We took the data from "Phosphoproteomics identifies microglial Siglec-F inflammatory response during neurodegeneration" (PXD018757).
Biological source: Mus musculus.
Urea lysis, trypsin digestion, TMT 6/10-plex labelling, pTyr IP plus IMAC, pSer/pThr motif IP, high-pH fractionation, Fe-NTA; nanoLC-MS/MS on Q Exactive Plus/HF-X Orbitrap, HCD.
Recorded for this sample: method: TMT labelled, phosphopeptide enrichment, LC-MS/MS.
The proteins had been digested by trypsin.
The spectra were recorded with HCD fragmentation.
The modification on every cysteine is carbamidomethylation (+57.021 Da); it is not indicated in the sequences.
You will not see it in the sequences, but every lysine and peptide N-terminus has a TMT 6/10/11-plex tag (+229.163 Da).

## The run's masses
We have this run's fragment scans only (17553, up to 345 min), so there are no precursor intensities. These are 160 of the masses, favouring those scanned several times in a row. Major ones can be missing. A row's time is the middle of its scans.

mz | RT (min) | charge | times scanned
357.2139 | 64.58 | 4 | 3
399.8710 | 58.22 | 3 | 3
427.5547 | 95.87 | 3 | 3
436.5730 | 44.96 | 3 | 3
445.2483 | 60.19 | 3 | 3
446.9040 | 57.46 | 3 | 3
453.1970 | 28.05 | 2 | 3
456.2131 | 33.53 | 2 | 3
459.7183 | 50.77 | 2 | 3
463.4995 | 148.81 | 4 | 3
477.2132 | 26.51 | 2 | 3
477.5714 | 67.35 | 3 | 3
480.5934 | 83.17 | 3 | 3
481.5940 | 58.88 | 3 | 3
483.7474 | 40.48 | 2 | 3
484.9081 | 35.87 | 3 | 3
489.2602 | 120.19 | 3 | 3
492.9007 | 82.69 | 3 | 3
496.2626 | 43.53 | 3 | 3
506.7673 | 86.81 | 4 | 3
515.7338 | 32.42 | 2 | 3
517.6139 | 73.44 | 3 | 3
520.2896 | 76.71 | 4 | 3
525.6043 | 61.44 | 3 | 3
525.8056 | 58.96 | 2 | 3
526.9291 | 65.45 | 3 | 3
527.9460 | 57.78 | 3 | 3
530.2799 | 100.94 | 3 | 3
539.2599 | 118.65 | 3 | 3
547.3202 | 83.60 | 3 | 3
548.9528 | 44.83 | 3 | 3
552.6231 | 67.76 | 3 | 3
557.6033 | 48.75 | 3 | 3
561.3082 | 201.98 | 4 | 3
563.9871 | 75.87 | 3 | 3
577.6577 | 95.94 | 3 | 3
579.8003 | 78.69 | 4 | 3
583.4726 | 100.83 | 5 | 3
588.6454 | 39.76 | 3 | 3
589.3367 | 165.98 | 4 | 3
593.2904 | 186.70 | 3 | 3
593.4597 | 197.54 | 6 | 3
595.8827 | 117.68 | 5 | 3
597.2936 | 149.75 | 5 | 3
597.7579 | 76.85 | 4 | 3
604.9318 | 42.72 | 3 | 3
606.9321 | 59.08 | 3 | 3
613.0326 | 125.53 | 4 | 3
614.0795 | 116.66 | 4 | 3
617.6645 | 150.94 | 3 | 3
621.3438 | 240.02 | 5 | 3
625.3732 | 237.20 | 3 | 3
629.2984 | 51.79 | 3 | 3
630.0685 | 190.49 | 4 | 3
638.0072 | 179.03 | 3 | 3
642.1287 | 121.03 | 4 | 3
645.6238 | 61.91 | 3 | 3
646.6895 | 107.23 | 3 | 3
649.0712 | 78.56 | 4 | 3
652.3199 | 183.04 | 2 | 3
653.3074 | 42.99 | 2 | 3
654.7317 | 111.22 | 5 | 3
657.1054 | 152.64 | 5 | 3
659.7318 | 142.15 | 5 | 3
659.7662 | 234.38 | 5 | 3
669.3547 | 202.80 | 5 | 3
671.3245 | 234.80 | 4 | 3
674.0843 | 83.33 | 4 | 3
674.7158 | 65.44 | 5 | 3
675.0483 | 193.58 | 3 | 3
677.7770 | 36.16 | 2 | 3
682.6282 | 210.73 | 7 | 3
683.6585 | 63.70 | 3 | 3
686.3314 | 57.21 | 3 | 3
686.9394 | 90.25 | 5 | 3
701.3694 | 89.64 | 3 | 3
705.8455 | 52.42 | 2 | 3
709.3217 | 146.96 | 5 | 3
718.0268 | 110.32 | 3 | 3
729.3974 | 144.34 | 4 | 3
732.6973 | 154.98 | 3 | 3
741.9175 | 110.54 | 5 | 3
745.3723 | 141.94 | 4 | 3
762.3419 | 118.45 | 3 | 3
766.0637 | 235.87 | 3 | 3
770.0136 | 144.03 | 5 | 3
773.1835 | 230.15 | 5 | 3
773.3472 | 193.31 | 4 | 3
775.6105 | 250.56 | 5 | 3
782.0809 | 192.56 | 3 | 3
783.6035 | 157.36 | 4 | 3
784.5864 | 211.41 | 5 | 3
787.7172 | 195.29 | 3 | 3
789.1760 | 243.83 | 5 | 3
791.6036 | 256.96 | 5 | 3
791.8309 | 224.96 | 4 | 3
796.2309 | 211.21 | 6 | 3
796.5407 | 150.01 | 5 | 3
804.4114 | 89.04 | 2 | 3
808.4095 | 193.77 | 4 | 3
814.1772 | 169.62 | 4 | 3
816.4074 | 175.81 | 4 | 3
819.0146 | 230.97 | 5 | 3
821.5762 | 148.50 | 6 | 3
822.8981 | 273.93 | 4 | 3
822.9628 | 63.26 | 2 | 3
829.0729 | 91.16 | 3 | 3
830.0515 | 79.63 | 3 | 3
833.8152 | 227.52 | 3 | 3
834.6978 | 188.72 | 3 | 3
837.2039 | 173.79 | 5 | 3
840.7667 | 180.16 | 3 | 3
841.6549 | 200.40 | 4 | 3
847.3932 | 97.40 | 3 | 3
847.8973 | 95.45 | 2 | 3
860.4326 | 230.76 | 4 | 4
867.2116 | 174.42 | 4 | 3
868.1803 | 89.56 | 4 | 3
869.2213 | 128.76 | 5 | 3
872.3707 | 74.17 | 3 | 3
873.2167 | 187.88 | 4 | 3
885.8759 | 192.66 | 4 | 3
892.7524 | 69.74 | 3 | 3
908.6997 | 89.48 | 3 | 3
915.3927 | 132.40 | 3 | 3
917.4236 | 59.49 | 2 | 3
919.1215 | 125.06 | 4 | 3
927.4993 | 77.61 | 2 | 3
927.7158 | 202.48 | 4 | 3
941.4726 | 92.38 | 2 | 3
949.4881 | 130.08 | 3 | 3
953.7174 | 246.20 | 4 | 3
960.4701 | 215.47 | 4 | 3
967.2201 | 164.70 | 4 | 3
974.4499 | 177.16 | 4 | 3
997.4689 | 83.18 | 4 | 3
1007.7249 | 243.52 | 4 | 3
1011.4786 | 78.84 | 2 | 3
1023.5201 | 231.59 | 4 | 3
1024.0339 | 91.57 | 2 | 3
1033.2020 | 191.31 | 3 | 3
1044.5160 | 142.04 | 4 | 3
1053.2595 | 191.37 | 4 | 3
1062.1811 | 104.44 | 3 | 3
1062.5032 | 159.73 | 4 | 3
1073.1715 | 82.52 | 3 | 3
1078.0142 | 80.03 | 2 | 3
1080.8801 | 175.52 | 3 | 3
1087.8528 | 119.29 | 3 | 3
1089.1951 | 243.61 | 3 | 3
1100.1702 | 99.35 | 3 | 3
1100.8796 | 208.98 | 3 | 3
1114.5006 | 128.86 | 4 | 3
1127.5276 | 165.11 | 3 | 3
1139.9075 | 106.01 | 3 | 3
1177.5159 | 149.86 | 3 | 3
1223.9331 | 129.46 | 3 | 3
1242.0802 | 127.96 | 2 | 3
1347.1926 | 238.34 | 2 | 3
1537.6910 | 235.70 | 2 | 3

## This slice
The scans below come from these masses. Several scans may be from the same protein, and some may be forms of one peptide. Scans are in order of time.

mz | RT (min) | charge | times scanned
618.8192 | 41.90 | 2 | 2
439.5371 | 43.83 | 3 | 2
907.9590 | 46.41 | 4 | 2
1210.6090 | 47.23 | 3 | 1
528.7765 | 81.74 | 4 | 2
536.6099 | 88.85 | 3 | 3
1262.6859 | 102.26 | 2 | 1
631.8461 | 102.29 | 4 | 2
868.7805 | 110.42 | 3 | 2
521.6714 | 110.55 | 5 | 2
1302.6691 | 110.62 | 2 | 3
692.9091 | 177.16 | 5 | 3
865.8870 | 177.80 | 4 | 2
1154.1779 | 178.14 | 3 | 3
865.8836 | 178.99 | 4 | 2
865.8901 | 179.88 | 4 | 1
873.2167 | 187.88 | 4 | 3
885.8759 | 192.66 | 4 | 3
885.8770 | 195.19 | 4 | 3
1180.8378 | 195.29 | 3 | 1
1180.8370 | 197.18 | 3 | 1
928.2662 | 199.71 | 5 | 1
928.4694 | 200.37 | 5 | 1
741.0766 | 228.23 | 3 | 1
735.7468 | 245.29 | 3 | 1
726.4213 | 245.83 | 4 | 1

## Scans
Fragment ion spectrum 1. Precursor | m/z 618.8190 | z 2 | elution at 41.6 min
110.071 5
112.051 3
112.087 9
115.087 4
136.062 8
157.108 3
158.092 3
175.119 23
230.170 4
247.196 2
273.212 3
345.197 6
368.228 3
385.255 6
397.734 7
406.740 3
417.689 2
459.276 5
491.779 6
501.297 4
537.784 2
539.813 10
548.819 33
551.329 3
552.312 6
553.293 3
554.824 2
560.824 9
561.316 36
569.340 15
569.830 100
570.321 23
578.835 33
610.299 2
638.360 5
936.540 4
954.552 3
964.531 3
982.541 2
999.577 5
Sequences that fit: {"DRS(ph)PSPLR": "confident, 99%"}
Source protein: Calcium-regulated heat stable protein 1 (Carhsp1, Q9CR86)
Peaks accounted for:
y1: 175.119
y3: 385.255
y5: 569.340
b1: 345.197
b2: 501.297
y1-H2O: 157.108
y1-NH3: 158.092
y3-NH3: 368.228
y5-H2O: 551.329
y5-NH3: 552.312
y6-H3PO4: 638.360
y7-H3PO4^2+: 397.734
b3-H3PO4: 570.321
b5-H2O^2+: 417.689
b7-H3PO4: 964.531
p-H3PO4^2+: 569.830
p-NH3^2+: 610.299
imm R-NH3: 112.087
whole tag: 230.170

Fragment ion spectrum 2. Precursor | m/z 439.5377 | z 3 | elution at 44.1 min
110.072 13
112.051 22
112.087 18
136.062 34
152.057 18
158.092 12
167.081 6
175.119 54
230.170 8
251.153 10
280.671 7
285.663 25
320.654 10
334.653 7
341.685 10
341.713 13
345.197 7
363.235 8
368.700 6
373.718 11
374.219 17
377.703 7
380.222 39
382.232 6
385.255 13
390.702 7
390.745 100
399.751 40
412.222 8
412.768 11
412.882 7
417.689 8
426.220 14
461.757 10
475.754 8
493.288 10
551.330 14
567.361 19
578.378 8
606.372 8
Relative to scan 1, the neutral mass is about 79.97 Da heavier. Shared peaks include that scan's b1, y1 and y3.
Sequences that fit: {"DRS(ph)PS(ph)PLR": "confident, 99%"}
Source protein: Calcium-regulated heat stable protein 1 (Carhsp1, Q9CR86)
Peaks accounted for:
y1: 175.119
y3: 385.255
b1: 345.197
b2^2+: 251.153
b3^2+: 334.653
y1-NH3: 158.092
y5-H3PO4: 551.330
b3-H3PO4^2+: 285.663
b5-H3PO4^2+: 417.689
imm R-NH3: 112.087
whole tag: 230.170

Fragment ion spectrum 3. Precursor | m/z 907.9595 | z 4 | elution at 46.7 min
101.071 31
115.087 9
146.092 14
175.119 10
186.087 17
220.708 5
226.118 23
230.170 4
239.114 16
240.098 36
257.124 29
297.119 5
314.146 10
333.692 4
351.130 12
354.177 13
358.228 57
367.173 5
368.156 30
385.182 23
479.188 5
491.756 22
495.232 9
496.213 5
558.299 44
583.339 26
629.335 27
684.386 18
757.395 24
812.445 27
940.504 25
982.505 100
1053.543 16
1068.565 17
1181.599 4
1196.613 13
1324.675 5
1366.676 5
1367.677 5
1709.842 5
Sequences that fit: {"QPQTQQQQQQQQQQQGLGQQAPQQAPSQAR": "confident, 99%"}
Source protein: Protein bassoon (Bsn, O88737)
Peaks accounted for:
y1: 175.119
y5: 558.299
y6: 629.335
y7: 757.395
y9: 982.505
y9^2+: 491.756
y10: 1053.543
y11: 1181.599
y13: 1366.676
b1: 358.228
b3: 583.339
b4: 684.386
b5: 812.445
b6: 940.504
b7: 1068.565
b8: 1196.613
b9: 1324.675
internal-QG: 186.087
internal-PQ: 226.118
internal-QQ: 257.124
internal-QQG: 314.146
internal-PQQ: 354.177
internal-QQQ: 385.182
imm Q: 101.071
whole tag: 230.170
y13 M+1: 1367.677

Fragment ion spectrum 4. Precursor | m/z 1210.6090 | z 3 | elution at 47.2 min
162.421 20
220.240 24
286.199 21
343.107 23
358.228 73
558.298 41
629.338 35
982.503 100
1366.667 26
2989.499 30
Sequences that fit: no reliable match

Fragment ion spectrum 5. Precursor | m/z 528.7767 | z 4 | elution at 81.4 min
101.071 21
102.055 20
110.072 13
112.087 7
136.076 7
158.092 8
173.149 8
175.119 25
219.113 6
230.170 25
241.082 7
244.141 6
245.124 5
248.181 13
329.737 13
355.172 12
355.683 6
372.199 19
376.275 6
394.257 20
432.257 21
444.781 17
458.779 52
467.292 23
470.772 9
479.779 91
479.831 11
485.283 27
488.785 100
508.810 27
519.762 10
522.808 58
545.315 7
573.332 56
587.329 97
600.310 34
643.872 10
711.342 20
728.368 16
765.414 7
Sequences that fit: {"AKEEQELQDIQS(ph)R": "confident, 99%"}
Source protein: Neuronal membrane glycoprotein M6-b (Gpm6b, P35803)
Peaks accounted for:
y1: 175.119
b2^2+: 329.737
b3^2+: 394.257
b4^2+: 458.779
b5^2+: 522.808
b6^2+: 587.329
b7^2+: 643.872
b9^2+: 765.414
y1-NH3: 158.092
y2-H3PO4: 244.141
y3-H3PO4: 372.199
y4-H3PO4: 485.283
y5-H3PO4: 600.310
y6-H3PO4: 728.368
imm Q: 101.071
imm E: 102.055
imm R-NH3: 112.087
whole tag: 230.170

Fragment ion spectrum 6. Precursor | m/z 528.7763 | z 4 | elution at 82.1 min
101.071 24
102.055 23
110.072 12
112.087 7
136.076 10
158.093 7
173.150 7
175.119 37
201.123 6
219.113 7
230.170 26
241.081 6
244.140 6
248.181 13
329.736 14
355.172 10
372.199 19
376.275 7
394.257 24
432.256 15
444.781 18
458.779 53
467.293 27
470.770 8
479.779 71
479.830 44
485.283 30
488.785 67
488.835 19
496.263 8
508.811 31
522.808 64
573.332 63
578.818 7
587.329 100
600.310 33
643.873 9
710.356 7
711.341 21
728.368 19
Same precursor as scan 5. Shared peaks include scan 5's b2^2+, b3^2+, b4^2+, b5^2+, b6^2+, b7^2+ and y1.
Sequences that fit: {"AKEEQELQDIQS(ph)R": "confident, 99%"}
Source protein: Neuronal membrane glycoprotein M6-b (Gpm6b, P35803)
Peaks accounted for:
y1: 175.119
b2^2+: 329.736
b3^2+: 394.257
b4^2+: 458.779
b5^2+: 522.808
b6^2+: 587.329
b7^2+: 643.873
y1-NH3: 158.093
y2-H3PO4: 244.140
y3-H3PO4: 372.199
y4-H3PO4: 485.283
y5-H3PO4: 600.310
y6-H3PO4: 728.368
b6-NH3^2+: 578.818
imm Q: 101.071
imm E: 102.055
imm R-NH3: 112.087
whole tag: 230.170

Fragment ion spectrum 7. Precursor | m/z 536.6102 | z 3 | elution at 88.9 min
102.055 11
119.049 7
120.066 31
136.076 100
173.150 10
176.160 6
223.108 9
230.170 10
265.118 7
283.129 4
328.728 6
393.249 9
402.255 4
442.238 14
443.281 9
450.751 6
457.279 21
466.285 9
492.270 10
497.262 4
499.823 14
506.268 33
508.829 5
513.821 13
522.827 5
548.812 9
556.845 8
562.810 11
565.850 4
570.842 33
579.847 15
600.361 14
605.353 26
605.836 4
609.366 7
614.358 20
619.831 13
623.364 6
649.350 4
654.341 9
Sequences that fit: {"S(ph)KEQLNSYT": "confident, 99%"}
Source protein: Neuronal membrane glycoprotein M6-b (Gpm6b, P35803)
Peaks accounted for:
y1: 120.066
y2: 283.129
b3^2+: 442.238
b4^2+: 506.268
b5^2+: 562.810
b6^2+: 619.831
y1-H2O: 102.055
y2-H2O: 265.118
b2-H3PO4^2+: 328.728
b3-H3PO4^2+: 393.249
b4-H3PO4^2+: 457.279
b4-H2O^2+: 497.262
b5-H3PO4^2+: 513.821
b6-H3PO4^2+: 570.842
b7-H3PO4^2+: 614.358
b7-H2O^2+: 654.341
imm Y: 136.076
whole tag: 230.170

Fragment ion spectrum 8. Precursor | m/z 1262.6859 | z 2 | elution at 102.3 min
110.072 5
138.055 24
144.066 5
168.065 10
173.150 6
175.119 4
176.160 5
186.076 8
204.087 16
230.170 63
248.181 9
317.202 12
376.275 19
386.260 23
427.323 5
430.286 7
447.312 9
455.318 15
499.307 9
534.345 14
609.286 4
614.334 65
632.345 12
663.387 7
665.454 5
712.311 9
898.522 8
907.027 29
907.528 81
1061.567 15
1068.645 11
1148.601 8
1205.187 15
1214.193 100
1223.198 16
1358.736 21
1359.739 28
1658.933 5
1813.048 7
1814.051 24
Sequences that fit: {"SLS(ph)DPKPLSPTAEESAK": "confident, 99%"}
Source protein: Protein bassoon (Bsn, O88737)
Peaks accounted for:
y1: 376.275
y2: 447.312
y3: 534.345
y4: 663.387
y8: 1061.567
y9: 1148.601
y11: 1358.736
y13: 1813.048
y13^2+: 907.027
b1: 317.202
b2: 430.286
b4: 712.311
b3-H3PO4: 499.307
b4-H3PO4: 614.334
b6-H3PO4: 1068.645
b8-NH3: 1359.739
internal-PKPL: 665.454
whole tag: 230.170

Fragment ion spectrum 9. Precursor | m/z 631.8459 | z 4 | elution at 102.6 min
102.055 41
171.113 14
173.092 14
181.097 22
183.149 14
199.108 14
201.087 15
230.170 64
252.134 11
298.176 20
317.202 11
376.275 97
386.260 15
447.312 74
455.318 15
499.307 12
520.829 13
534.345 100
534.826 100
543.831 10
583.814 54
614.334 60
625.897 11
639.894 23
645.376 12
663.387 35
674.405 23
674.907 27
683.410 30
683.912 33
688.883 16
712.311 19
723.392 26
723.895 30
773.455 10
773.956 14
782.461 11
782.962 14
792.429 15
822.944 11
The same neutral mass as scan 8, at another charge and at about the same time. The peaks in common include that scan's b1, b4, y1, y2, y3 and y4.
Sequences that fit: {"SLS(ph)DPKPLSPTAEESAK": "probable, 95%"}
Source protein: Protein bassoon (Bsn, O88737)
Peaks accounted for:
y1: 376.275
y2: 447.312
y3: 534.345
y4: 663.387
y5: 792.429
b1: 317.202
b4: 712.311
b6^2+: 583.814
b8^2+: 688.883
y4-H2O: 645.376
b3-H3PO4: 499.307
b4-H3PO4: 614.334
b6-H3PO4^2+: 534.826
b8-H3PO4^2+: 639.894
b9-H3PO4^2+: 683.410
b9-H2O^2+: 723.392
b11-H3PO4^2+: 782.461
internal-PT-CO: 171.113
internal-TA: 173.092
internal-PT-H2O: 181.097
internal-PT: 199.108
internal-AE: 201.087
internal-PLS: 298.176
internal-PK: 455.318
imm E: 102.055
whole tag: 230.170
b9-H3PO4^2+ M+1: 683.912
b9-H2O^2+ M+1: 723.895
b11-H3PO4^2+ M+1: 782.962

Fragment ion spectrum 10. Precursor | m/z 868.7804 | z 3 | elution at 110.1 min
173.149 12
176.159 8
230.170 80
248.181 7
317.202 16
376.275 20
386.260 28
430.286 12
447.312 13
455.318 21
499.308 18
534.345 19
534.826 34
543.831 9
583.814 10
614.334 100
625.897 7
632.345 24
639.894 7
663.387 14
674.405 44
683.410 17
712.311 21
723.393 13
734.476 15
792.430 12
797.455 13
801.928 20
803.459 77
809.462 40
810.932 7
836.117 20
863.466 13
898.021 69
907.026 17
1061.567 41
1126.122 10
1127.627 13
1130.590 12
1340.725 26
Compared with scan 8, the neutral mass is about 79.96 Da heavier. The peaks in common include scan 8's b1, b2, b4, y1, y2, y3, y4 and y8.
Sequences that fit: {"SLS(ph)DPKPLS(ph)PTAEESAK": "confident, 98%"}
Source protein: Protein bassoon (Bsn, O88737)
Peaks accounted for:
y1: 376.275
y2: 447.312
y3: 534.345
y4: 663.387
y5: 792.430
y6: 863.466
y8: 1061.567
b1: 317.202
b2: 430.286
b4: 712.311
b6^2+: 583.814
b7^2+: 632.345
y9-H3PO4: 1130.590
y11-H3PO4: 1340.725
y13-H3PO4^2+: 898.021
b3-H3PO4: 499.308
b4-H3PO4: 614.334
b6-H3PO4^2+: 534.826
b8-H3PO4^2+: 639.894
b9-H3PO4^2+: 723.393
p-H3PO4^3+: 836.117
internal-PK: 455.318
whole tag: 230.170

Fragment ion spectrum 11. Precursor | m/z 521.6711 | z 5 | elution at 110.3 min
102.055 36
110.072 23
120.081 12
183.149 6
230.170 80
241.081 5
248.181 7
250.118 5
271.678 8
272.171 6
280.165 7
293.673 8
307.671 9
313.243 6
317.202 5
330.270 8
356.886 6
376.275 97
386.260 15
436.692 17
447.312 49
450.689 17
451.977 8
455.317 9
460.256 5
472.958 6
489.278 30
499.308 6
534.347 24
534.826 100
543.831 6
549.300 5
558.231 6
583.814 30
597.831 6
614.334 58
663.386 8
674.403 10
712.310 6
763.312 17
Same neutral mass as scan 10, in a different charge state and at about the same time. Shared peaks include that scan's b1, b4, b6^2+, y1, y2, y3 and y4.
Sequences that fit: {"SLS(ph)DPKPLS(ph)PTAEESAK": "probable, 85%", "SLS(ph)DPKPLSPT(ph)AEESAK": "unlikely, 10%"}
Source protein: Protein bassoon (Bsn, O88737)
Fragments explained for the first candidate:
y1: 376.275
y2: 447.312
y3: 534.347
y4: 663.386
b1: 317.202
b4: 712.310
b6^2+: 583.814
b3-H3PO4: 499.308
b4-H3PO4: 614.334
b6-H3PO4^2+: 534.826
internal-PK: 455.317
imm E: 102.055
whole tag: 230.170

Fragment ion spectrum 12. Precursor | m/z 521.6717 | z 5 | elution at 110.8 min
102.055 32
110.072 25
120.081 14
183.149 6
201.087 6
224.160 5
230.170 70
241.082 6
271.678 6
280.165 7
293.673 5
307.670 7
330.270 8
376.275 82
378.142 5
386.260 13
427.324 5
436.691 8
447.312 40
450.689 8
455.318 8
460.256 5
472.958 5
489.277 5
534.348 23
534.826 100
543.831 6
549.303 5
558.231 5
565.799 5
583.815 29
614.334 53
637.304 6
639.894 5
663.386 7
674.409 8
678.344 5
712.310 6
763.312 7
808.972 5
Sequences that fit: {"SLS(ph)DPKPLS(ph)PTAEESAK": "possible, 50%", "S(ph)LSDPKPLS(ph)PTAEESAK": "unlikely, 30%", "SLS(ph)DPKPLSPT(ph)AEESAK": "unlikely, 10%"}
Source protein: Protein bassoon (Bsn, O88737)
Fragments explained for the first candidate:
y1: 376.275
y2: 447.312
y2^2+: 224.160
y3: 534.348
y4: 663.386
b4: 712.310
b6^2+: 583.815
y9-H3PO4^2+: 565.799
b4-H3PO4: 614.334
b6-H3PO4^2+: 534.826
b8-H3PO4^2+: 639.894
internal-AE: 201.087
internal-PLS(ph): 378.142
internal-PK-CO: 427.324
internal-PK: 455.318
imm E: 102.055
whole tag: 230.170

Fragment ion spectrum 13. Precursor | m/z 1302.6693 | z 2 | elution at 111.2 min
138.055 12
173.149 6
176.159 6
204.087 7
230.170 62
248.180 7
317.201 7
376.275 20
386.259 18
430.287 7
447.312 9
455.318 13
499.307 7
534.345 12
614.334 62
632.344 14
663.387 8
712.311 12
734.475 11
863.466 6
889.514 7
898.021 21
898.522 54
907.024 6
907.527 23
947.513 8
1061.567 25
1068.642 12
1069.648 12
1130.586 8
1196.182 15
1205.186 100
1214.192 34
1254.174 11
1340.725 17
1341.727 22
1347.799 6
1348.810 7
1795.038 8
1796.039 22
The same neutral mass as scan 10, in a different charge state. The peaks in common include that scan's b2, b4, y1, y2, y3, y4, y6 and y8.
Sequences that fit: {"SLS(ph)DPKPLS(ph)PTAEESAK": "confident, 98%"}
Source protein: Protein bassoon (Bsn, O88737)
Peaks accounted for:
y1: 376.275
y2: 447.312
y3: 534.345
y4: 663.387
y6: 863.466
y8: 1061.567
b1: 317.201
b2: 430.287
b4: 712.311
y9-H3PO4: 1130.586
y11-H3PO4: 1340.725
y13-H3PO4: 1795.038
y13-H3PO4^2+: 898.021
b3-H3PO4: 499.307
b4-H3PO4: 614.334
b6-H3PO4: 1068.642
whole tag: 230.170
b6-H3PO4 M+1: 1069.648
y11-H3PO4 M+1: 1341.727

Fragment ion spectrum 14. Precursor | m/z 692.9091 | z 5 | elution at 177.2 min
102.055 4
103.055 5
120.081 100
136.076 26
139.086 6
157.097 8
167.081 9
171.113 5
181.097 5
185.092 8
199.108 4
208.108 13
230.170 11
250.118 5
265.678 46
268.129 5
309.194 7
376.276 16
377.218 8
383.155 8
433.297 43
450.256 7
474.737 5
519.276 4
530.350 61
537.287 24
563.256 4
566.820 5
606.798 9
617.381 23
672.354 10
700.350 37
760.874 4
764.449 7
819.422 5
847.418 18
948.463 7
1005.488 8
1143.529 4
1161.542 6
Sequences that fit: {"GYSYFTGSS(ph)PPLSPSTPS(ph)ES(ph)PTFSPGK": "unlikely, 25%", "GYSYFTGSS(ph)PPLS(ph)PSTPS(ph)ESPTFSPGK": "unlikely, 15%", "GYSYFTGSS(ph)PPLSPST(ph)PS(ph)ESPTFSPGK": "unlikely, 10%", "GYSYFTGS(ph)SPPLSPSTPS(ph)ES(ph)PTFSPGK": "unlikely, 10%"}
Source protein: Protein bassoon (Bsn, O88737), if the peptide is right
Fragments explained for the first candidate:
y1: 376.276
y2: 433.297
y3: 530.350
y3^2+: 265.678
y4: 617.381
y4^2+: 309.194
y5: 764.449
b2: 450.256
b3: 537.287
b4: 700.350
b5: 847.418
b6: 948.463
b7: 1005.488
b3-H2O: 519.276
b9-H3PO4: 1161.542
a4: 672.354
a5: 819.422
internal-SP-CO: 157.097
internal-SP-H2O: 167.081
internal-TP-CO: 171.113
internal-TP-H2O: 181.097
internal-SP: 185.092
internal-TP: 199.108
imm E: 102.055
imm F: 120.081
imm Y: 136.076
whole tag: 230.170

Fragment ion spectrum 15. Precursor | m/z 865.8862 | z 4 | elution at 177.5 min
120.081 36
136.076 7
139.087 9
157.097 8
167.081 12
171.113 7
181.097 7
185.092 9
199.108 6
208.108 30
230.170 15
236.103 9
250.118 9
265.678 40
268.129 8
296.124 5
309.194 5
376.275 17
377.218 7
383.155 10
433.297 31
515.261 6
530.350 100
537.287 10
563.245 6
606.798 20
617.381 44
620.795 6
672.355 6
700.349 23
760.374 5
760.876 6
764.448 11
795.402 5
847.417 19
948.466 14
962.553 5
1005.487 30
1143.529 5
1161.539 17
Sequences that fit: {"GYSYFTGSS(ph)PPLS(ph)PSTPSES(ph)PTFSPGK": "unlikely, 30%", "GYSYFTGSS(ph)PPLS(ph)PST(ph)PSESPTFSPGK": "unlikely, 20%", "GYSYFTGSS(ph)PPLS(ph)PS(ph)TPSESPTFSPGK": "unlikely, 10%", "GYSYFTGSS(ph)PPLSPSTPS(ph)ES(ph)PTFSPGK": "unlikely, 10%"}
Source protein: Protein bassoon (Bsn, O88737), if the peptide is right
Fragments explained for the first candidate:
y1: 376.275
y2: 433.297
y3: 530.350
y3^2+: 265.678
y4: 617.381
y4^2+: 309.194
y5: 764.448
y7: 962.553
b3: 537.287
b4: 700.349
b5: 847.417
b6: 948.466
b7: 1005.487
y9-H2O^2+: 620.795
b9-H3PO4: 1161.539
a4: 672.355
internal-PS-CO: 157.097
internal-PS-H2O: 167.081
internal-TP-CO: 171.113
internal-TP-H2O: 181.097
internal-PS: 185.092
internal-TP: 199.108
imm F: 120.081
imm Y: 136.076
whole tag: 230.170

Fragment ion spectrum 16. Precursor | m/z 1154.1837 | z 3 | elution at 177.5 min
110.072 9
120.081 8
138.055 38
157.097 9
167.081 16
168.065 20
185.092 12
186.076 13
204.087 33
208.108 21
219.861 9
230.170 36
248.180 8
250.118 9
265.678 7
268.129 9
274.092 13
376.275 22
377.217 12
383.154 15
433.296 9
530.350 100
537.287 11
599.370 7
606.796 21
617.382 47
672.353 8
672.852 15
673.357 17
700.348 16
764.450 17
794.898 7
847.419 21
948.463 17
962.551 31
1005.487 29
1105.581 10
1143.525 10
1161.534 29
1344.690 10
Sequences that fit: {"GYSYFTGSS(ph)PPLS(ph)PSTPS(ph)ESPTFSPGK": "possible, 45%", "GYSYFTGSSPPLS(ph)PS(ph)TPSES(ph)PTFSPGK": "unlikely, 15%", "GYSYFTGSS(ph)PPLSPS(ph)TPS(ph)ESPTFSPGK": "unlikely, 10%", "GYSYFTGS(ph)SPPLS(ph)PSTPS(ph)ESPTFSPGK": "unlikely, 10%"}
Source protein: Protein bassoon (Bsn, O88737), if the peptide is right
Fragments explained for the first candidate:
y1: 376.275
y2: 433.296
y3: 530.350
y3^2+: 265.678
y4: 617.382
y5: 764.450
y7: 962.551
b3: 537.287
b4: 700.348
b5: 847.419
b6: 948.463
b7: 1005.487
y4-H2O: 599.370
y11-H3PO4: 1344.690
y11-H3PO4^2+: 672.852
b9-H3PO4: 1161.534
a4: 672.353
internal-PS-CO: 157.097
internal-PS-H2O: 167.081
internal-PS: 185.092
imm F: 120.081
whole tag: 230.170
y11-H3PO4^2+ M+1: 673.357

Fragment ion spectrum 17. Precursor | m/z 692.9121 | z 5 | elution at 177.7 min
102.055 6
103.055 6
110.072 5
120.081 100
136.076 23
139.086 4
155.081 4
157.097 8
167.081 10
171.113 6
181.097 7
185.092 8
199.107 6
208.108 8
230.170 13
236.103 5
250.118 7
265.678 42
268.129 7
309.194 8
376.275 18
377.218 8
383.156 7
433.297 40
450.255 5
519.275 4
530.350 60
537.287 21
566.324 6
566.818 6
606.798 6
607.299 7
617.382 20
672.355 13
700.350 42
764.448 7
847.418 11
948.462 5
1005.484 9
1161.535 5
Sequences that fit: {"GYSYFTGSS(ph)PPLS(ph)PSTPSES(ph)PTFSPGK": "unlikely, 30%", "GYSYFTGSS(ph)PPLS(ph)PST(ph)PSESPTFSPGK": "unlikely, 15%", "GYSYFTGS(ph)SPPLS(ph)PSTPSES(ph)PTFSPGK": "unlikely, 10%", "GYSYFTGSS(ph)PPLS(ph)PS(ph)TPSESPTFSPGK": "unlikely, 5%"}
Source protein: Protein bassoon (Bsn, O88737), if the peptide is right
Fragments explained for the first candidate:
y1: 376.275
y2: 433.297
y3: 530.350
y3^2+: 265.678
y4: 617.382
y4^2+: 309.194
y5: 764.448
b2: 450.255
b3: 537.287
b4: 700.350
b5: 847.418
b6: 948.462
b7: 1005.484
b3-H2O: 519.275
b9-H3PO4: 1161.535
a4: 672.355
internal-PG: 155.081
internal-PS-CO: 157.097
internal-PS-H2O: 167.081
internal-TP-CO: 171.113
internal-TP-H2O: 181.097
internal-PS: 185.092
internal-TP: 199.107
imm E: 102.055
imm F: 120.081
imm Y: 136.076
whole tag: 230.170

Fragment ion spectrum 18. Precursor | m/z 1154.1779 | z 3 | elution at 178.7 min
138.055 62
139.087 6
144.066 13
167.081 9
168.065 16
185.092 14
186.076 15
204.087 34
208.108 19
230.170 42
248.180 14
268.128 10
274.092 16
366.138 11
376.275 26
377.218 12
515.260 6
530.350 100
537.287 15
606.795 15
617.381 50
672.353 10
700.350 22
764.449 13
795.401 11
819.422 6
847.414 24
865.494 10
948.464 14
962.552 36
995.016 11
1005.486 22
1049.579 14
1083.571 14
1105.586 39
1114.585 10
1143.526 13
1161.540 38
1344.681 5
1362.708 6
Sequences that fit: {"GYSYFTGSS(ph)PPLS(ph)PST(ph)PSESPTFSPGK": "possible, 55%", "GYSYFTGSS(ph)PPLS(ph)PS(ph)TPSESPTFSPGK": "unlikely, 20%", "GYSYFTGSS(ph)PPLSPS(ph)T(ph)PSESPTFSPGK": "unlikely, 10%", "GYSYFTGS(ph)SPPLS(ph)PS(ph)TPSESPTFSPGK": "unlikely, 5%"}
Source protein: Protein bassoon (Bsn, O88737)
Fragments explained for the first candidate:
y1: 376.275
y3: 530.350
y4: 617.381
y5: 764.449
y6: 865.494
y7: 962.552
y8: 1049.579
y11: 1362.708
b3: 537.287
b4: 700.350
b5: 847.414
b6: 948.464
b7: 1005.486
b9-H3PO4: 1161.540
a4: 672.353
a5: 819.422
internal-PS-H2O: 167.081
internal-PS: 185.092
whole tag: 230.170

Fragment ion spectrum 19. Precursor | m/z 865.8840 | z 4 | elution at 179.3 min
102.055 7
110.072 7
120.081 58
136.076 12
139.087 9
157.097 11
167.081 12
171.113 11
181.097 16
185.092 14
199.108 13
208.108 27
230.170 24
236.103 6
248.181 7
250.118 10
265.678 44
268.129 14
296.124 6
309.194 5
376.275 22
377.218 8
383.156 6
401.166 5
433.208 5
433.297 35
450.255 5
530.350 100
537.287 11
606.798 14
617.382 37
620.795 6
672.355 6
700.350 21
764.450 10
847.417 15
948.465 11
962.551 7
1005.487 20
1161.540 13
Sequences that fit: {"GYSYFTGSS(ph)PPLS(ph)PSTPSES(ph)PTFSPGK": "unlikely, 35%", "GYSYFTGSS(ph)PPLS(ph)PST(ph)PSESPTFSPGK": "unlikely, 20%", "GYSYFTGSS(ph)PPLS(ph)PS(ph)TPSESPTFSPGK": "unlikely, 10%", "GYSYFTGSS(ph)PPLSPS(ph)TPSES(ph)PTFSPGK": "unlikely, 10%"}
Source protein: Protein bassoon (Bsn, O88737), if the peptide is right
Fragments explained for the first candidate:
y1: 376.275
y2: 433.297
y3: 530.350
y3^2+: 265.678
y4: 617.382
y4^2+: 309.194
y5: 764.450
y7: 962.551
b2: 450.255
b3: 537.287
b4: 700.350
b5: 847.417
b6: 948.465
b7: 1005.487
y9-H2O^2+: 620.795
b9-H3PO4: 1161.540
a4: 672.355
internal-PS-CO: 157.097
internal-PS-H2O: 167.081
internal-TP-CO: 171.113
internal-TP-H2O: 181.097
internal-PS: 185.092
internal-TP: 199.108
internal-PTFS: 433.208
imm E: 102.055
imm F: 120.081
imm Y: 136.076
whole tag: 230.170

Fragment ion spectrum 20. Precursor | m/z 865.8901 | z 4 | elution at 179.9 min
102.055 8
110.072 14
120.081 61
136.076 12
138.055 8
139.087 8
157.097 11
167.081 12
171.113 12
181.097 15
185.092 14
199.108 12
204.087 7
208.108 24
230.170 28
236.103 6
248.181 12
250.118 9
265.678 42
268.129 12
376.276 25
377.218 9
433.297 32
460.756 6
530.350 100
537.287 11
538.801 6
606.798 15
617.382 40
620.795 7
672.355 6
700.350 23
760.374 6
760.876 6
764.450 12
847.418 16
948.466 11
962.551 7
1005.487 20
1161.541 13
Sequences that fit: {"GYSYFTGSS(ph)PPLS(ph)PSTPSES(ph)PTFSPGK": "unlikely, 30%", "GYSYFTGSS(ph)PPLS(ph)PST(ph)PSESPTFSPGK": "unlikely, 20%", "GYSYFTGSS(ph)PPLS(ph)PS(ph)TPSESPTFSPGK": "unlikely, 10%", "GYSYFTGSS(ph)PPLSPS(ph)TPSES(ph)PTFSPGK": "unlikely, 5%"}
Source protein: Protein bassoon (Bsn, O88737), if the peptide is right
Fragments explained for the first candidate:
y1: 376.276
y2: 433.297
y3: 530.350
y3^2+: 265.678
y4: 617.382
y5: 764.450
y7: 962.551
b3: 537.287
b4: 700.350
b5: 847.418
b6: 948.466
b7: 1005.487
y9-H2O^2+: 620.795
b9-H3PO4: 1161.541
a4: 672.355
internal-PS-CO: 157.097
internal-PS-H2O: 167.081
internal-TP-CO: 171.113
internal-TP-H2O: 181.097
internal-PS: 185.092
internal-TP: 199.108
imm E: 102.055
imm F: 120.081
imm Y: 136.076
whole tag: 230.170

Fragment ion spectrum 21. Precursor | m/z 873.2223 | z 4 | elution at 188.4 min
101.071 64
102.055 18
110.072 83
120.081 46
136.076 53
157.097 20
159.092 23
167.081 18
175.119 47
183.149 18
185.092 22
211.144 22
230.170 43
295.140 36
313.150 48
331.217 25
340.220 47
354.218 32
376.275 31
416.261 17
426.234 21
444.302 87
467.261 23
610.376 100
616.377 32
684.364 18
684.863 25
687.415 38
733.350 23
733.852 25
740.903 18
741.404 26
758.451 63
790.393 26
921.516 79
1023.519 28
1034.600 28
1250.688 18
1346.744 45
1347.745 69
Sequences that fit: {"TLPS(ph)PPPEEAHLPLAGQVPSQLYAASLLQR": "probable, 90%"}
Source protein: Protein bassoon (Bsn, O88737)
Peaks accounted for:
y1: 175.119
y3: 416.261
y5: 616.377
y6: 687.415
y7: 758.451
y8: 921.516
y9: 1034.600
y12: 1346.744
b1: 331.217
b2: 444.302
b11^2+: 733.350
b4-H3PO4: 610.376
b11-H3PO4^2+: 684.364
b12-H3PO4^2+: 740.903
internal-PS-CO: 157.097
internal-PS-H2O: 167.081
internal-LP-CO: 183.149
internal-PS: 185.092
internal-LP: 211.144
internal-PSQ-H2O: 295.140
internal-PSQ: 313.150
internal-PSQL: 426.234
internal-PLAGQ: 467.261
imm Q: 101.071
imm E: 102.055
imm H: 110.072
imm Y: 136.076
whole tag: 230.170
b11-H3PO4^2+ M+1: 684.863
b11^2+ M+1: 733.852
b12-H3PO4^2+ M+1: 741.404
y12 M+1: 1347.745

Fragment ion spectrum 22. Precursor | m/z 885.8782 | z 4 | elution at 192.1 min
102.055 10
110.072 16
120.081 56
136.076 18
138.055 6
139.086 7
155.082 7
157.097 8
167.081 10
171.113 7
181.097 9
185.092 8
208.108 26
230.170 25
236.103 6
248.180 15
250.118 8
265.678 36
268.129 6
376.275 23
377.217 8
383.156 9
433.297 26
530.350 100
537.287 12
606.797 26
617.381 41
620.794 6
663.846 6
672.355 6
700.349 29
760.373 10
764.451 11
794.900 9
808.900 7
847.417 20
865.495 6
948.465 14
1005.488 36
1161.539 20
Sequences that fit: {"GYSYFTGSS(ph)PPLS(ph)PS(ph)TPSES(ph)PTFSPGK": "possible, 40%", "GYSYFTGSS(ph)PPLS(ph)PS(ph)T(ph)PSESPTFSPGK": "unlikely, 20%", "GYSYFTGS(ph)SPPLS(ph)PS(ph)TPSES(ph)PTFSPGK": "unlikely, 10%", "GYSYFTGSS(ph)PPLS(ph)PS(ph)TPS(ph)ESPTFSPGK": "unlikely, 5%"}
Source protein: Protein bassoon (Bsn, O88737), if the peptide is right
Fragments explained for the first candidate:
y1: 376.275
y2: 433.297
y3: 530.350
y3^2+: 265.678
y4: 617.381
y5: 764.451
y6: 865.495
b3: 537.287
b4: 700.349
b5: 847.417
b6: 948.465
b7: 1005.488
y9-H2O^2+: 620.794
b9-H3PO4: 1161.539
a4: 672.355
internal-PG: 155.082
internal-PS-CO: 157.097
internal-PS-H2O: 167.081
internal-PS: 185.092
imm E: 102.055
imm F: 120.081
imm Y: 136.076
whole tag: 230.170

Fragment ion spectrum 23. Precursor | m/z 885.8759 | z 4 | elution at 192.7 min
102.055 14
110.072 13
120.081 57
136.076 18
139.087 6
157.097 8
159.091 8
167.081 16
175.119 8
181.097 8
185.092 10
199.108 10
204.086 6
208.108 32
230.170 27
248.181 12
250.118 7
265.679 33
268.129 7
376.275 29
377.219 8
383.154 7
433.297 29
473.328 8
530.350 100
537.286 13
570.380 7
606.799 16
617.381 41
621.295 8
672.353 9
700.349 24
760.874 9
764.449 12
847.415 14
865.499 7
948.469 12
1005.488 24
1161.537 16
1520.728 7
Sequences that fit: {"GYSYFTGSS(ph)PPLS(ph)PS(ph)TPSES(ph)PTFSPGK": "unlikely, 35%", "GYSYFTGSS(ph)PPLS(ph)PS(ph)T(ph)PSESPTFSPGK": "unlikely, 25%", "GYSYFTGS(ph)SPPLS(ph)PS(ph)TPSES(ph)PTFSPGK": "unlikely, 10%", "GYSYFTGSS(ph)PPLS(ph)PS(ph)TPS(ph)ESPTFSPGK": "unlikely, 5%"}
Source protein: Protein bassoon (Bsn, O88737), if the peptide is right
Fragments explained for the first candidate:
y1: 376.275
y2: 433.297
y3: 530.350
y3^2+: 265.679
y4: 617.381
y5: 764.449
y6: 865.499
b3: 537.286
b4: 700.349
b5: 847.415
b6: 948.469
b7: 1005.488
b9-H3PO4: 1161.537
a4: 672.353
internal-PS-CO: 157.097
internal-PS-H2O: 167.081
internal-TP-H2O: 181.097
internal-PS: 185.092
internal-TP: 199.108
imm E: 102.055
imm F: 120.081
imm Y: 136.076
whole tag: 230.170

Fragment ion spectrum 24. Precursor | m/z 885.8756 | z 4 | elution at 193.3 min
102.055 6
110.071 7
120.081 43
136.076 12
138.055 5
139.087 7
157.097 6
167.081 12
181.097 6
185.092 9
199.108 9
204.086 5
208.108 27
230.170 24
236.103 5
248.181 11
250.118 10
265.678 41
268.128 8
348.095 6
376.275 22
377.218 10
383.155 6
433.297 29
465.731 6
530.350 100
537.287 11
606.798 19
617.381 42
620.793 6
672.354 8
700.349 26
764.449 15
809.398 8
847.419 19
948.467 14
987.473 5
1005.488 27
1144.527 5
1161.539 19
Sequences that fit: {"GYSYFTGSS(ph)PPLS(ph)PST(ph)PSES(ph)PTFSPGK": "unlikely, 35%", "GYSYFTGSS(ph)PPLS(ph)PS(ph)TPSES(ph)PTFSPGK": "unlikely, 15%", "GYSYFTGSS(ph)PPLSPS(ph)T(ph)PSES(ph)PTFSPGK": "unlikely, 10%", "GYSYFTGSS(ph)PPLS(ph)PS(ph)T(ph)PSESPTFSPGK": "unlikely, 5%"}
Source protein: Protein bassoon (Bsn, O88737), if the peptide is right
Fragments explained for the first candidate:
y1: 376.275
y2: 433.297
y3: 530.350
y3^2+: 265.678
y4: 617.381
y5: 764.449
b3: 537.287
b4: 700.349
b5: 847.419
b6: 948.467
b7: 1005.488
y9-H2O^2+: 620.793
b7-H2O: 987.473
b9-H3PO4: 1161.539
a4: 672.354
internal-PS-CO: 157.097
internal-PS-H2O: 167.081
internal-PT-H2O: 181.097
internal-PS: 185.092
internal-PT: 199.108
imm E: 102.055
imm F: 120.081
imm Y: 136.076
whole tag: 230.170

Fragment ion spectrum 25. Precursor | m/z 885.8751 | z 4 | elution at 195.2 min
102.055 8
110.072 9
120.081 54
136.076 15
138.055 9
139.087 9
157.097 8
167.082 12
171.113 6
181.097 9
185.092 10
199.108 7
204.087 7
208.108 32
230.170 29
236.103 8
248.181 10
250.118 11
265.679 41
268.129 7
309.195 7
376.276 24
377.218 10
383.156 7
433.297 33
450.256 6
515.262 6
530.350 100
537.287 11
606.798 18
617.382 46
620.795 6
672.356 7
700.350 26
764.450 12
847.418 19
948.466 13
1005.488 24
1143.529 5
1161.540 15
Sequences that fit: {"GYSYFTGSS(ph)PPLS(ph)PST(ph)PSES(ph)PTFSPGK": "unlikely, 35%", "GYSYFTGSS(ph)PPLS(ph)PS(ph)TPSES(ph)PTFSPGK": "unlikely, 15%", "GYSYFTGSS(ph)PPLSPS(ph)T(ph)PSES(ph)PTFSPGK": "unlikely, 10%", "GYSYFTGSS(ph)PPLS(ph)PS(ph)T(ph)PSESPTFSPGK": "unlikely, 5%"}
Source protein: Protein bassoon (Bsn, O88737), if the peptide is right
Fragments explained for the first candidate:
y1: 376.276
y2: 433.297
y3: 530.350
y3^2+: 265.679
y4: 617.382
y4^2+: 309.195
y5: 764.450
b2: 450.256
b3: 537.287
b4: 700.350
b5: 847.418
b6: 948.466
b7: 1005.488
y9-H2O^2+: 620.795
b9-H3PO4: 1161.540
a4: 672.356
internal-PS-CO: 157.097
internal-PS-H2O: 167.082
internal-PT-CO: 171.113
internal-PT-H2O: 181.097
internal-PS: 185.092
internal-PT: 199.108
imm E: 102.055
imm F: 120.081
imm Y: 136.076
whole tag: 230.170

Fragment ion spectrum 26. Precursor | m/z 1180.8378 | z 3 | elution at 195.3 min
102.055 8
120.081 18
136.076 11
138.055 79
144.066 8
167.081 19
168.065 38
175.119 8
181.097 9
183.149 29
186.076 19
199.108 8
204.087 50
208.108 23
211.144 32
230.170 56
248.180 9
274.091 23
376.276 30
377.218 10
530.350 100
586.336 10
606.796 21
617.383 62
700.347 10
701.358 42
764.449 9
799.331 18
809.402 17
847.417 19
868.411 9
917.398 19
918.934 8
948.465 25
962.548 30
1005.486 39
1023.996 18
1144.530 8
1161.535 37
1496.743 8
Sequences that fit: {"GYSYFTGSS(ph)PPLS(ph)PS(ph)TPSES(ph)PTFSPGK": "possible, 50%", "GYSYFTGSS(ph)PPLS(ph)PS(ph)T(ph)PSESPTFSPGK": "unlikely, 10%", "GYSYFTGS(ph)SPPLS(ph)PS(ph)TPSES(ph)PTFSPGK": "unlikely, 10%", "GYSYFTGSS(ph)PPLS(ph)PS(ph)TPS(ph)ESPTFSPGK": "unlikely, 5%"}
Source protein: Protein bassoon (Bsn, O88737), if the peptide is right
Fragments explained for the first candidate:
y1: 376.276
y3: 530.350
y4: 617.383
y5: 764.449
y7: 962.548
b4: 700.347
b5: 847.417
b6: 948.465
b7: 1005.486
b9-H3PO4: 1161.535
imm E: 102.055
imm F: 120.081
imm Y: 136.076
whole tag: 230.170

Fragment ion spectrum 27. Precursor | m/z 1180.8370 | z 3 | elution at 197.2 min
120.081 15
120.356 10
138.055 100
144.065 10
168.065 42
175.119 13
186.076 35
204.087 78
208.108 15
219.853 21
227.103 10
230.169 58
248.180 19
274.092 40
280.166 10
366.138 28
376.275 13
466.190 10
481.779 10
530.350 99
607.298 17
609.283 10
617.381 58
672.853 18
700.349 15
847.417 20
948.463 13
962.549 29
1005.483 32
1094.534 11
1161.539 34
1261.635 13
Sequences that fit: {"GYSYFTGSS(ph)PPLS(ph)PS(ph)TPSES(ph)PTFSPGK": "possible, 55%", "GYSYFTGS(ph)SPPLS(ph)PS(ph)TPSES(ph)PTFSPGK": "unlikely, 15%", "GYSYFTGSS(ph)PPLS(ph)PS(ph)TPS(ph)ESPTFSPGK": "unlikely, 10%"}
Source protein: Protein bassoon (Bsn, O88737), if the peptide is right
Fragments explained for the first candidate:
y1: 376.275
y3: 530.350
y4: 617.381
y7: 962.549
y7^2+: 481.779
b4: 700.349
b5: 847.417
b6: 948.463
b7: 1005.483
y11-H3PO4^2+: 672.853
b9-H3PO4: 1161.539
imm F: 120.081
whole tag: 230.169

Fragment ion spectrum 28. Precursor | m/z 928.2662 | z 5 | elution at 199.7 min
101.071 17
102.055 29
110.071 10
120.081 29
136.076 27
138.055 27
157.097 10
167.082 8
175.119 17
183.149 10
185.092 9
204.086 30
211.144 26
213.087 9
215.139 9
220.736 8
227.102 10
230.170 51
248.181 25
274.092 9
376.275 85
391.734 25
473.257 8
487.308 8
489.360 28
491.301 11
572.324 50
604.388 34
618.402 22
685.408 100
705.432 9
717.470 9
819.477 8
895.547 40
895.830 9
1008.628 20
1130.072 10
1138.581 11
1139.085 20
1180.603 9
Sequences that fit: {"ENVIPLLVTS(ph)NSDQFLTT(ph)PDGDEKDITQENSELK": "unlikely, 15%", "ENVIPLLVTSNS(ph)DQFLTT(ph)PDGDEKDITQENSELK": "unlikely, 15%", "ENVIPLLVT(ph)SNSDQFLTT(ph)PDGDEKDITQENSELK": "unlikely, 15%", "ENVIPLLVTS(ph)NS(ph)DQFLTTPDGDEKDITQENSELK": "unlikely, 5%"}
Source protein: Transmembrane anterior posterior transformation protein 1 (Tapt1, Q4VBD2), if the peptide is right
Fragments explained for the first candidate:
y1: 376.275
y2: 489.360
y3: 618.402
y4: 705.432
y5: 819.477
y16^2+: 1138.581
b2: 473.257
b3: 572.324
b4: 685.408
b6: 895.547
b7: 1008.628
y16-NH3^2+: 1130.072
internal-IP-CO: 183.149
internal-PD-CO: 185.092
internal-IP: 211.144
internal-PD: 213.087
internal-LT: 215.139
internal-EK: 487.308
imm Q: 101.071
imm E: 102.055
imm F: 120.081
whole tag: 230.170
y16^2+ M+1: 1139.085

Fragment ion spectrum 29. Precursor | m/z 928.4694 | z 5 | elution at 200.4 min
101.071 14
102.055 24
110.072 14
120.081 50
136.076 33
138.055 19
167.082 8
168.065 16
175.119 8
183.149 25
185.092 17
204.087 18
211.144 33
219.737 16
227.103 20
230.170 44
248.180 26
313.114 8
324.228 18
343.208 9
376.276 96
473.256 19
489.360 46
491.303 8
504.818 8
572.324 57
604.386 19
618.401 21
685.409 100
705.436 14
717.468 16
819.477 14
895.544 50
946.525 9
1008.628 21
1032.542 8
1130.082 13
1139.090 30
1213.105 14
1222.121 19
Sequences that fit: {"ENVIPLLVTS(ph)NSDQFLTT(ph)PDGDEKDITQENSELK picked at isotope +1": "unlikely, 15%", "ENVIPLLVT(ph)SNSDQFLTT(ph)PDGDEKDITQENSELK picked at isotope +1": "unlikely, 15%", "ENVIPLLVTSNS(ph)DQFLTT(ph)PDGDEKDITQENSELK picked at isotope +1": "unlikely, 15%", "ENVIPLLVTS(ph)NS(ph)DQFLTTPDGDEKDITQENSELK picked at isotope +1": "unlikely, 10%"}
Source protein: Transmembrane anterior posterior transformation protein 1 (Tapt1, Q4VBD2), if the peptide is right
Fragments explained for the first candidate:
y1: 376.276
y2: 489.360
y3: 618.401
y4: 705.436
y5: 819.477
y12^2+: 946.525
y14^2+: 1032.542
b2: 473.256
b3: 572.324
b4: 685.409
b6: 895.544
b7: 1008.628
y16-NH3^2+: 1130.082
internal-IP-CO: 183.149
internal-IP: 211.144
internal-IPL: 324.228
imm Q: 101.071
imm E: 102.055
imm F: 120.081
whole tag: 230.170

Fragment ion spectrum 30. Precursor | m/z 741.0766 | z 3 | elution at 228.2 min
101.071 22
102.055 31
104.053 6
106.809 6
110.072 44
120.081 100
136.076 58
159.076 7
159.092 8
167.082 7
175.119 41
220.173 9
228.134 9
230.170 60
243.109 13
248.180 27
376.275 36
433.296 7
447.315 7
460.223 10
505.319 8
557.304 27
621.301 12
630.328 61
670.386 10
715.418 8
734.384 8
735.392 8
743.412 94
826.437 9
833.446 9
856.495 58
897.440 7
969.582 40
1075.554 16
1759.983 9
Sequences that fit: {"DDIGIILINQYIAEM(ox)VR": "confident, 99%"}
Source protein: V-type proton ATPase subunit F (Atp6v1f, Q9D1K2)
Peaks accounted for:
y1: 175.119
y5: 621.301
y6: 734.384
y7: 897.440
b2: 460.223
b4: 630.328
b5: 743.412
b6: 856.495
b7: 969.582
y5-CH4SO: 557.304
y6-CH4SO: 670.386
y7-CH4SO: 833.446
y9-CH4SO: 1075.554
a5: 715.418
p-NH3^3+: 735.392
internal-IN: 228.134
internal-NQ: 243.109
imm Q: 101.071
imm E: 102.055
imm M: 104.053
imm Y: 136.076
whole tag: 230.170

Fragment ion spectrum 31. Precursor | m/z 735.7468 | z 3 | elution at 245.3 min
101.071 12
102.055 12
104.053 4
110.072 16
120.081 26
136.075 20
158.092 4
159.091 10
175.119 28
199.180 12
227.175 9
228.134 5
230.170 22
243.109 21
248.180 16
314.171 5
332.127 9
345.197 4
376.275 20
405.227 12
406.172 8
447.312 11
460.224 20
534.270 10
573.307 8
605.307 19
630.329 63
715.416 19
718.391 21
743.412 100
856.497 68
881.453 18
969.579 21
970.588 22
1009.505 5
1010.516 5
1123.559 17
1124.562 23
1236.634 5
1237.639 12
Compared with scan 30, the neutral mass is about 15.99 Da lighter. Shared peaks include that scan's b2, b4, b5, b6, b7 and y1. Moved by the same mass: that scan's y5 to 605.307, y6 to 718.391, y7 to 881.453.
Sequences that fit: {"DDIGIILINQYIAEMVR": "confident, 99%"}
Source protein: V-type proton ATPase subunit F (Atp6v1f, Q9D1K2)
Peaks accounted for:
y1: 175.119
y3: 405.227
y4: 534.270
y5: 605.307
y6: 718.391
y7: 881.453
y8: 1009.505
y9: 1123.559
y10: 1236.634
b1: 345.197
b2: 460.224
b3: 573.307
b4: 630.329
b5: 743.412
b6: 856.497
b7: 969.579
y1-NH3: 158.092
a5: 715.416
internal-II-CO: 199.180
internal-II: 227.175
internal-IN: 228.134
internal-NQ: 243.109
internal-IAE: 314.171
internal-AEM: 332.127
internal-NQY: 406.172
imm Q: 101.071
imm E: 102.055
imm M: 104.053
imm Y: 136.075
whole tag: 230.170
b7 M+1: 970.588
y8 M+1: 1010.516
y9 M+1: 1124.562

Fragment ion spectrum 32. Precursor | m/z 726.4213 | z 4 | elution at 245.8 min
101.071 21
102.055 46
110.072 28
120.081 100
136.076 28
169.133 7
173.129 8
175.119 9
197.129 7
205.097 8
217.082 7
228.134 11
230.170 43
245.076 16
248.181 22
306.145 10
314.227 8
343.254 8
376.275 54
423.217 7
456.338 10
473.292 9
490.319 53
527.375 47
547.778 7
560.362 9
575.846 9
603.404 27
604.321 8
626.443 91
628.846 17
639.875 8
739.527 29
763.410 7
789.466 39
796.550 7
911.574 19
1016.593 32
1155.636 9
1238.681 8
Sequences that fit: {"LIAVIGDEDTVTGFLLGGIGELNK": "confident, 99%"}
Source protein: V-type proton ATPase subunit F (Atp6v1f, Q9D1K2)
Peaks accounted for:
y1: 376.275
y2: 490.319
y3: 603.404
y5: 789.466
y8: 1016.593
b1: 343.254
b2: 456.338
b3: 527.375
b4: 626.443
b5: 739.527
b6: 796.550
b7: 911.574
b9: 1155.636
y2-NH3: 473.292
b10-H2O: 1238.681
internal-GF: 205.097
internal-DT: 217.082
internal-LN: 228.134
internal-DE: 245.076
internal-TGF: 306.145
imm E: 102.055
imm F: 120.081
whole tag: 230.170

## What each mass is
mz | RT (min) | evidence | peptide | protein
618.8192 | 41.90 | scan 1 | DRS(ph)PSPLR | Carhsp1
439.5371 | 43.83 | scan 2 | DRS(ph)PS(ph)PLR | Carhsp1
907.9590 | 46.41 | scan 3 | QPQTQQQQQQQQQQQGLGQQAPQQAPSQAR | Bsn
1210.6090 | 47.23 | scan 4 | unknown | -
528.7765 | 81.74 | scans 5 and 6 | AKEEQELQDIQS(ph)R | Gpm6b
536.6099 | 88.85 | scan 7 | S(ph)KEQLNSYT | Gpm6b
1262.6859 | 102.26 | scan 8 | SLS(ph)DPKPLSPTAEESAK | Bsn
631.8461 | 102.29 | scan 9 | SLS(ph)DPKPLSPTAEESAK | Bsn
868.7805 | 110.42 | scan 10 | SLS(ph)DPKPLS(ph)PTAEESAK | Bsn
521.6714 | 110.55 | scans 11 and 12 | SLS(ph)DPKPLS(ph)PTAEESAK (site uncertain) | Bsn
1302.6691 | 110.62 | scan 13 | SLS(ph)DPKPLS(ph)PTAEESAK | Bsn
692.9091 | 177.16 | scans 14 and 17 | GYSYFTGSS(ph)PPLS(ph)PSTPSES(ph)PTFSPGK (only a guess) | Bsn, if the peptide is right
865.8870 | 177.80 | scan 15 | GYSYFTGSS(ph)PPLS(ph)PSTPSES(ph)PTFSPGK (only a guess) | Bsn, if the peptide is right
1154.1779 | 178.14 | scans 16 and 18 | GYSYFTGSS(ph)PPLS(ph)PST(ph)PSESPTFSPGK (site uncertain) | Bsn
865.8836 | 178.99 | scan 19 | GYSYFTGSS(ph)PPLS(ph)PSTPSES(ph)PTFSPGK (only a guess) | Bsn, if the peptide is right
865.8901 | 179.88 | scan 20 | GYSYFTGSS(ph)PPLS(ph)PSTPSES(ph)PTFSPGK (only a guess) | Bsn, if the peptide is right
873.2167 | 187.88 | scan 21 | TLPS(ph)PPPEEAHLPLAGQVPSQLYAASLLQR | Bsn
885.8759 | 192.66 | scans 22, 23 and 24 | GYSYFTGSS(ph)PPLS(ph)PS(ph)TPSES(ph)PTFSPGK (only a guess) | Bsn, if the peptide is right
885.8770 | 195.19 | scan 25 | GYSYFTGSS(ph)PPLS(ph)PST(ph)PSES(ph)PTFSPGK (only a guess) | Bsn, if the peptide is right
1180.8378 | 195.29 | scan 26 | GYSYFTGSS(ph)PPLS(ph)PS(ph)TPSES(ph)PTFSPGK (uncertain) | Bsn, if the peptide is right
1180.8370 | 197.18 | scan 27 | GYSYFTGSS(ph)PPLS(ph)PS(ph)TPSES(ph)PTFSPGK (uncertain) | Bsn, if the peptide is right
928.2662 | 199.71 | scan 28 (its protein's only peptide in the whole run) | ENVIPLLVTS(ph)NSDQFLTT(ph)PDGDEKDITQENSELK (only a guess) | Tapt1, if the peptide is right (rests on one peptide)
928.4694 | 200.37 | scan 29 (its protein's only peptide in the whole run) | ENVIPLLVTS(ph)NSDQFLTT(ph)PDGDEKDITQENSELK picked at isotope +1 (only a guess) | Tapt1, if the peptide is right (rests on one peptide)
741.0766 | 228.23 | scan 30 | DDIGIILINQYIAEM(ox)VR | Atp6v1f
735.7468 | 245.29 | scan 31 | DDIGIILINQYIAEMVR | Atp6v1f
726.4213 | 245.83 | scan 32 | LIAVIGDEDTVTGFLLGGIGELNK | Atp6v1f

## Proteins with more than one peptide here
- Scans 3, 8, 9, 10, 11, 12, 13, 18 and 21: 4 peptides of Protein bassoon (Bsn, O88737). These scans cover residues 1474-1500, 2858-2874, 2905-2934 and 3784-3813 of its 3942 residues. Scans 14, 15, 16, 17, 19, 20, 22, 23, 24, 25, 26 and 27 may belong here too.
- Scans 5, 6 and 7: 2 peptides of Neuronal membrane glycoprotein M6-b (Gpm6b, P35803). These scans cover residues 307-328 of its 328 residues.
- Scans 30, 31 and 32: 2 peptides of V-type proton ATPase subunit F (Atp6v1f, Q9D1K2). These scans cover residues 7-30 and 59-75 of its 119 residues.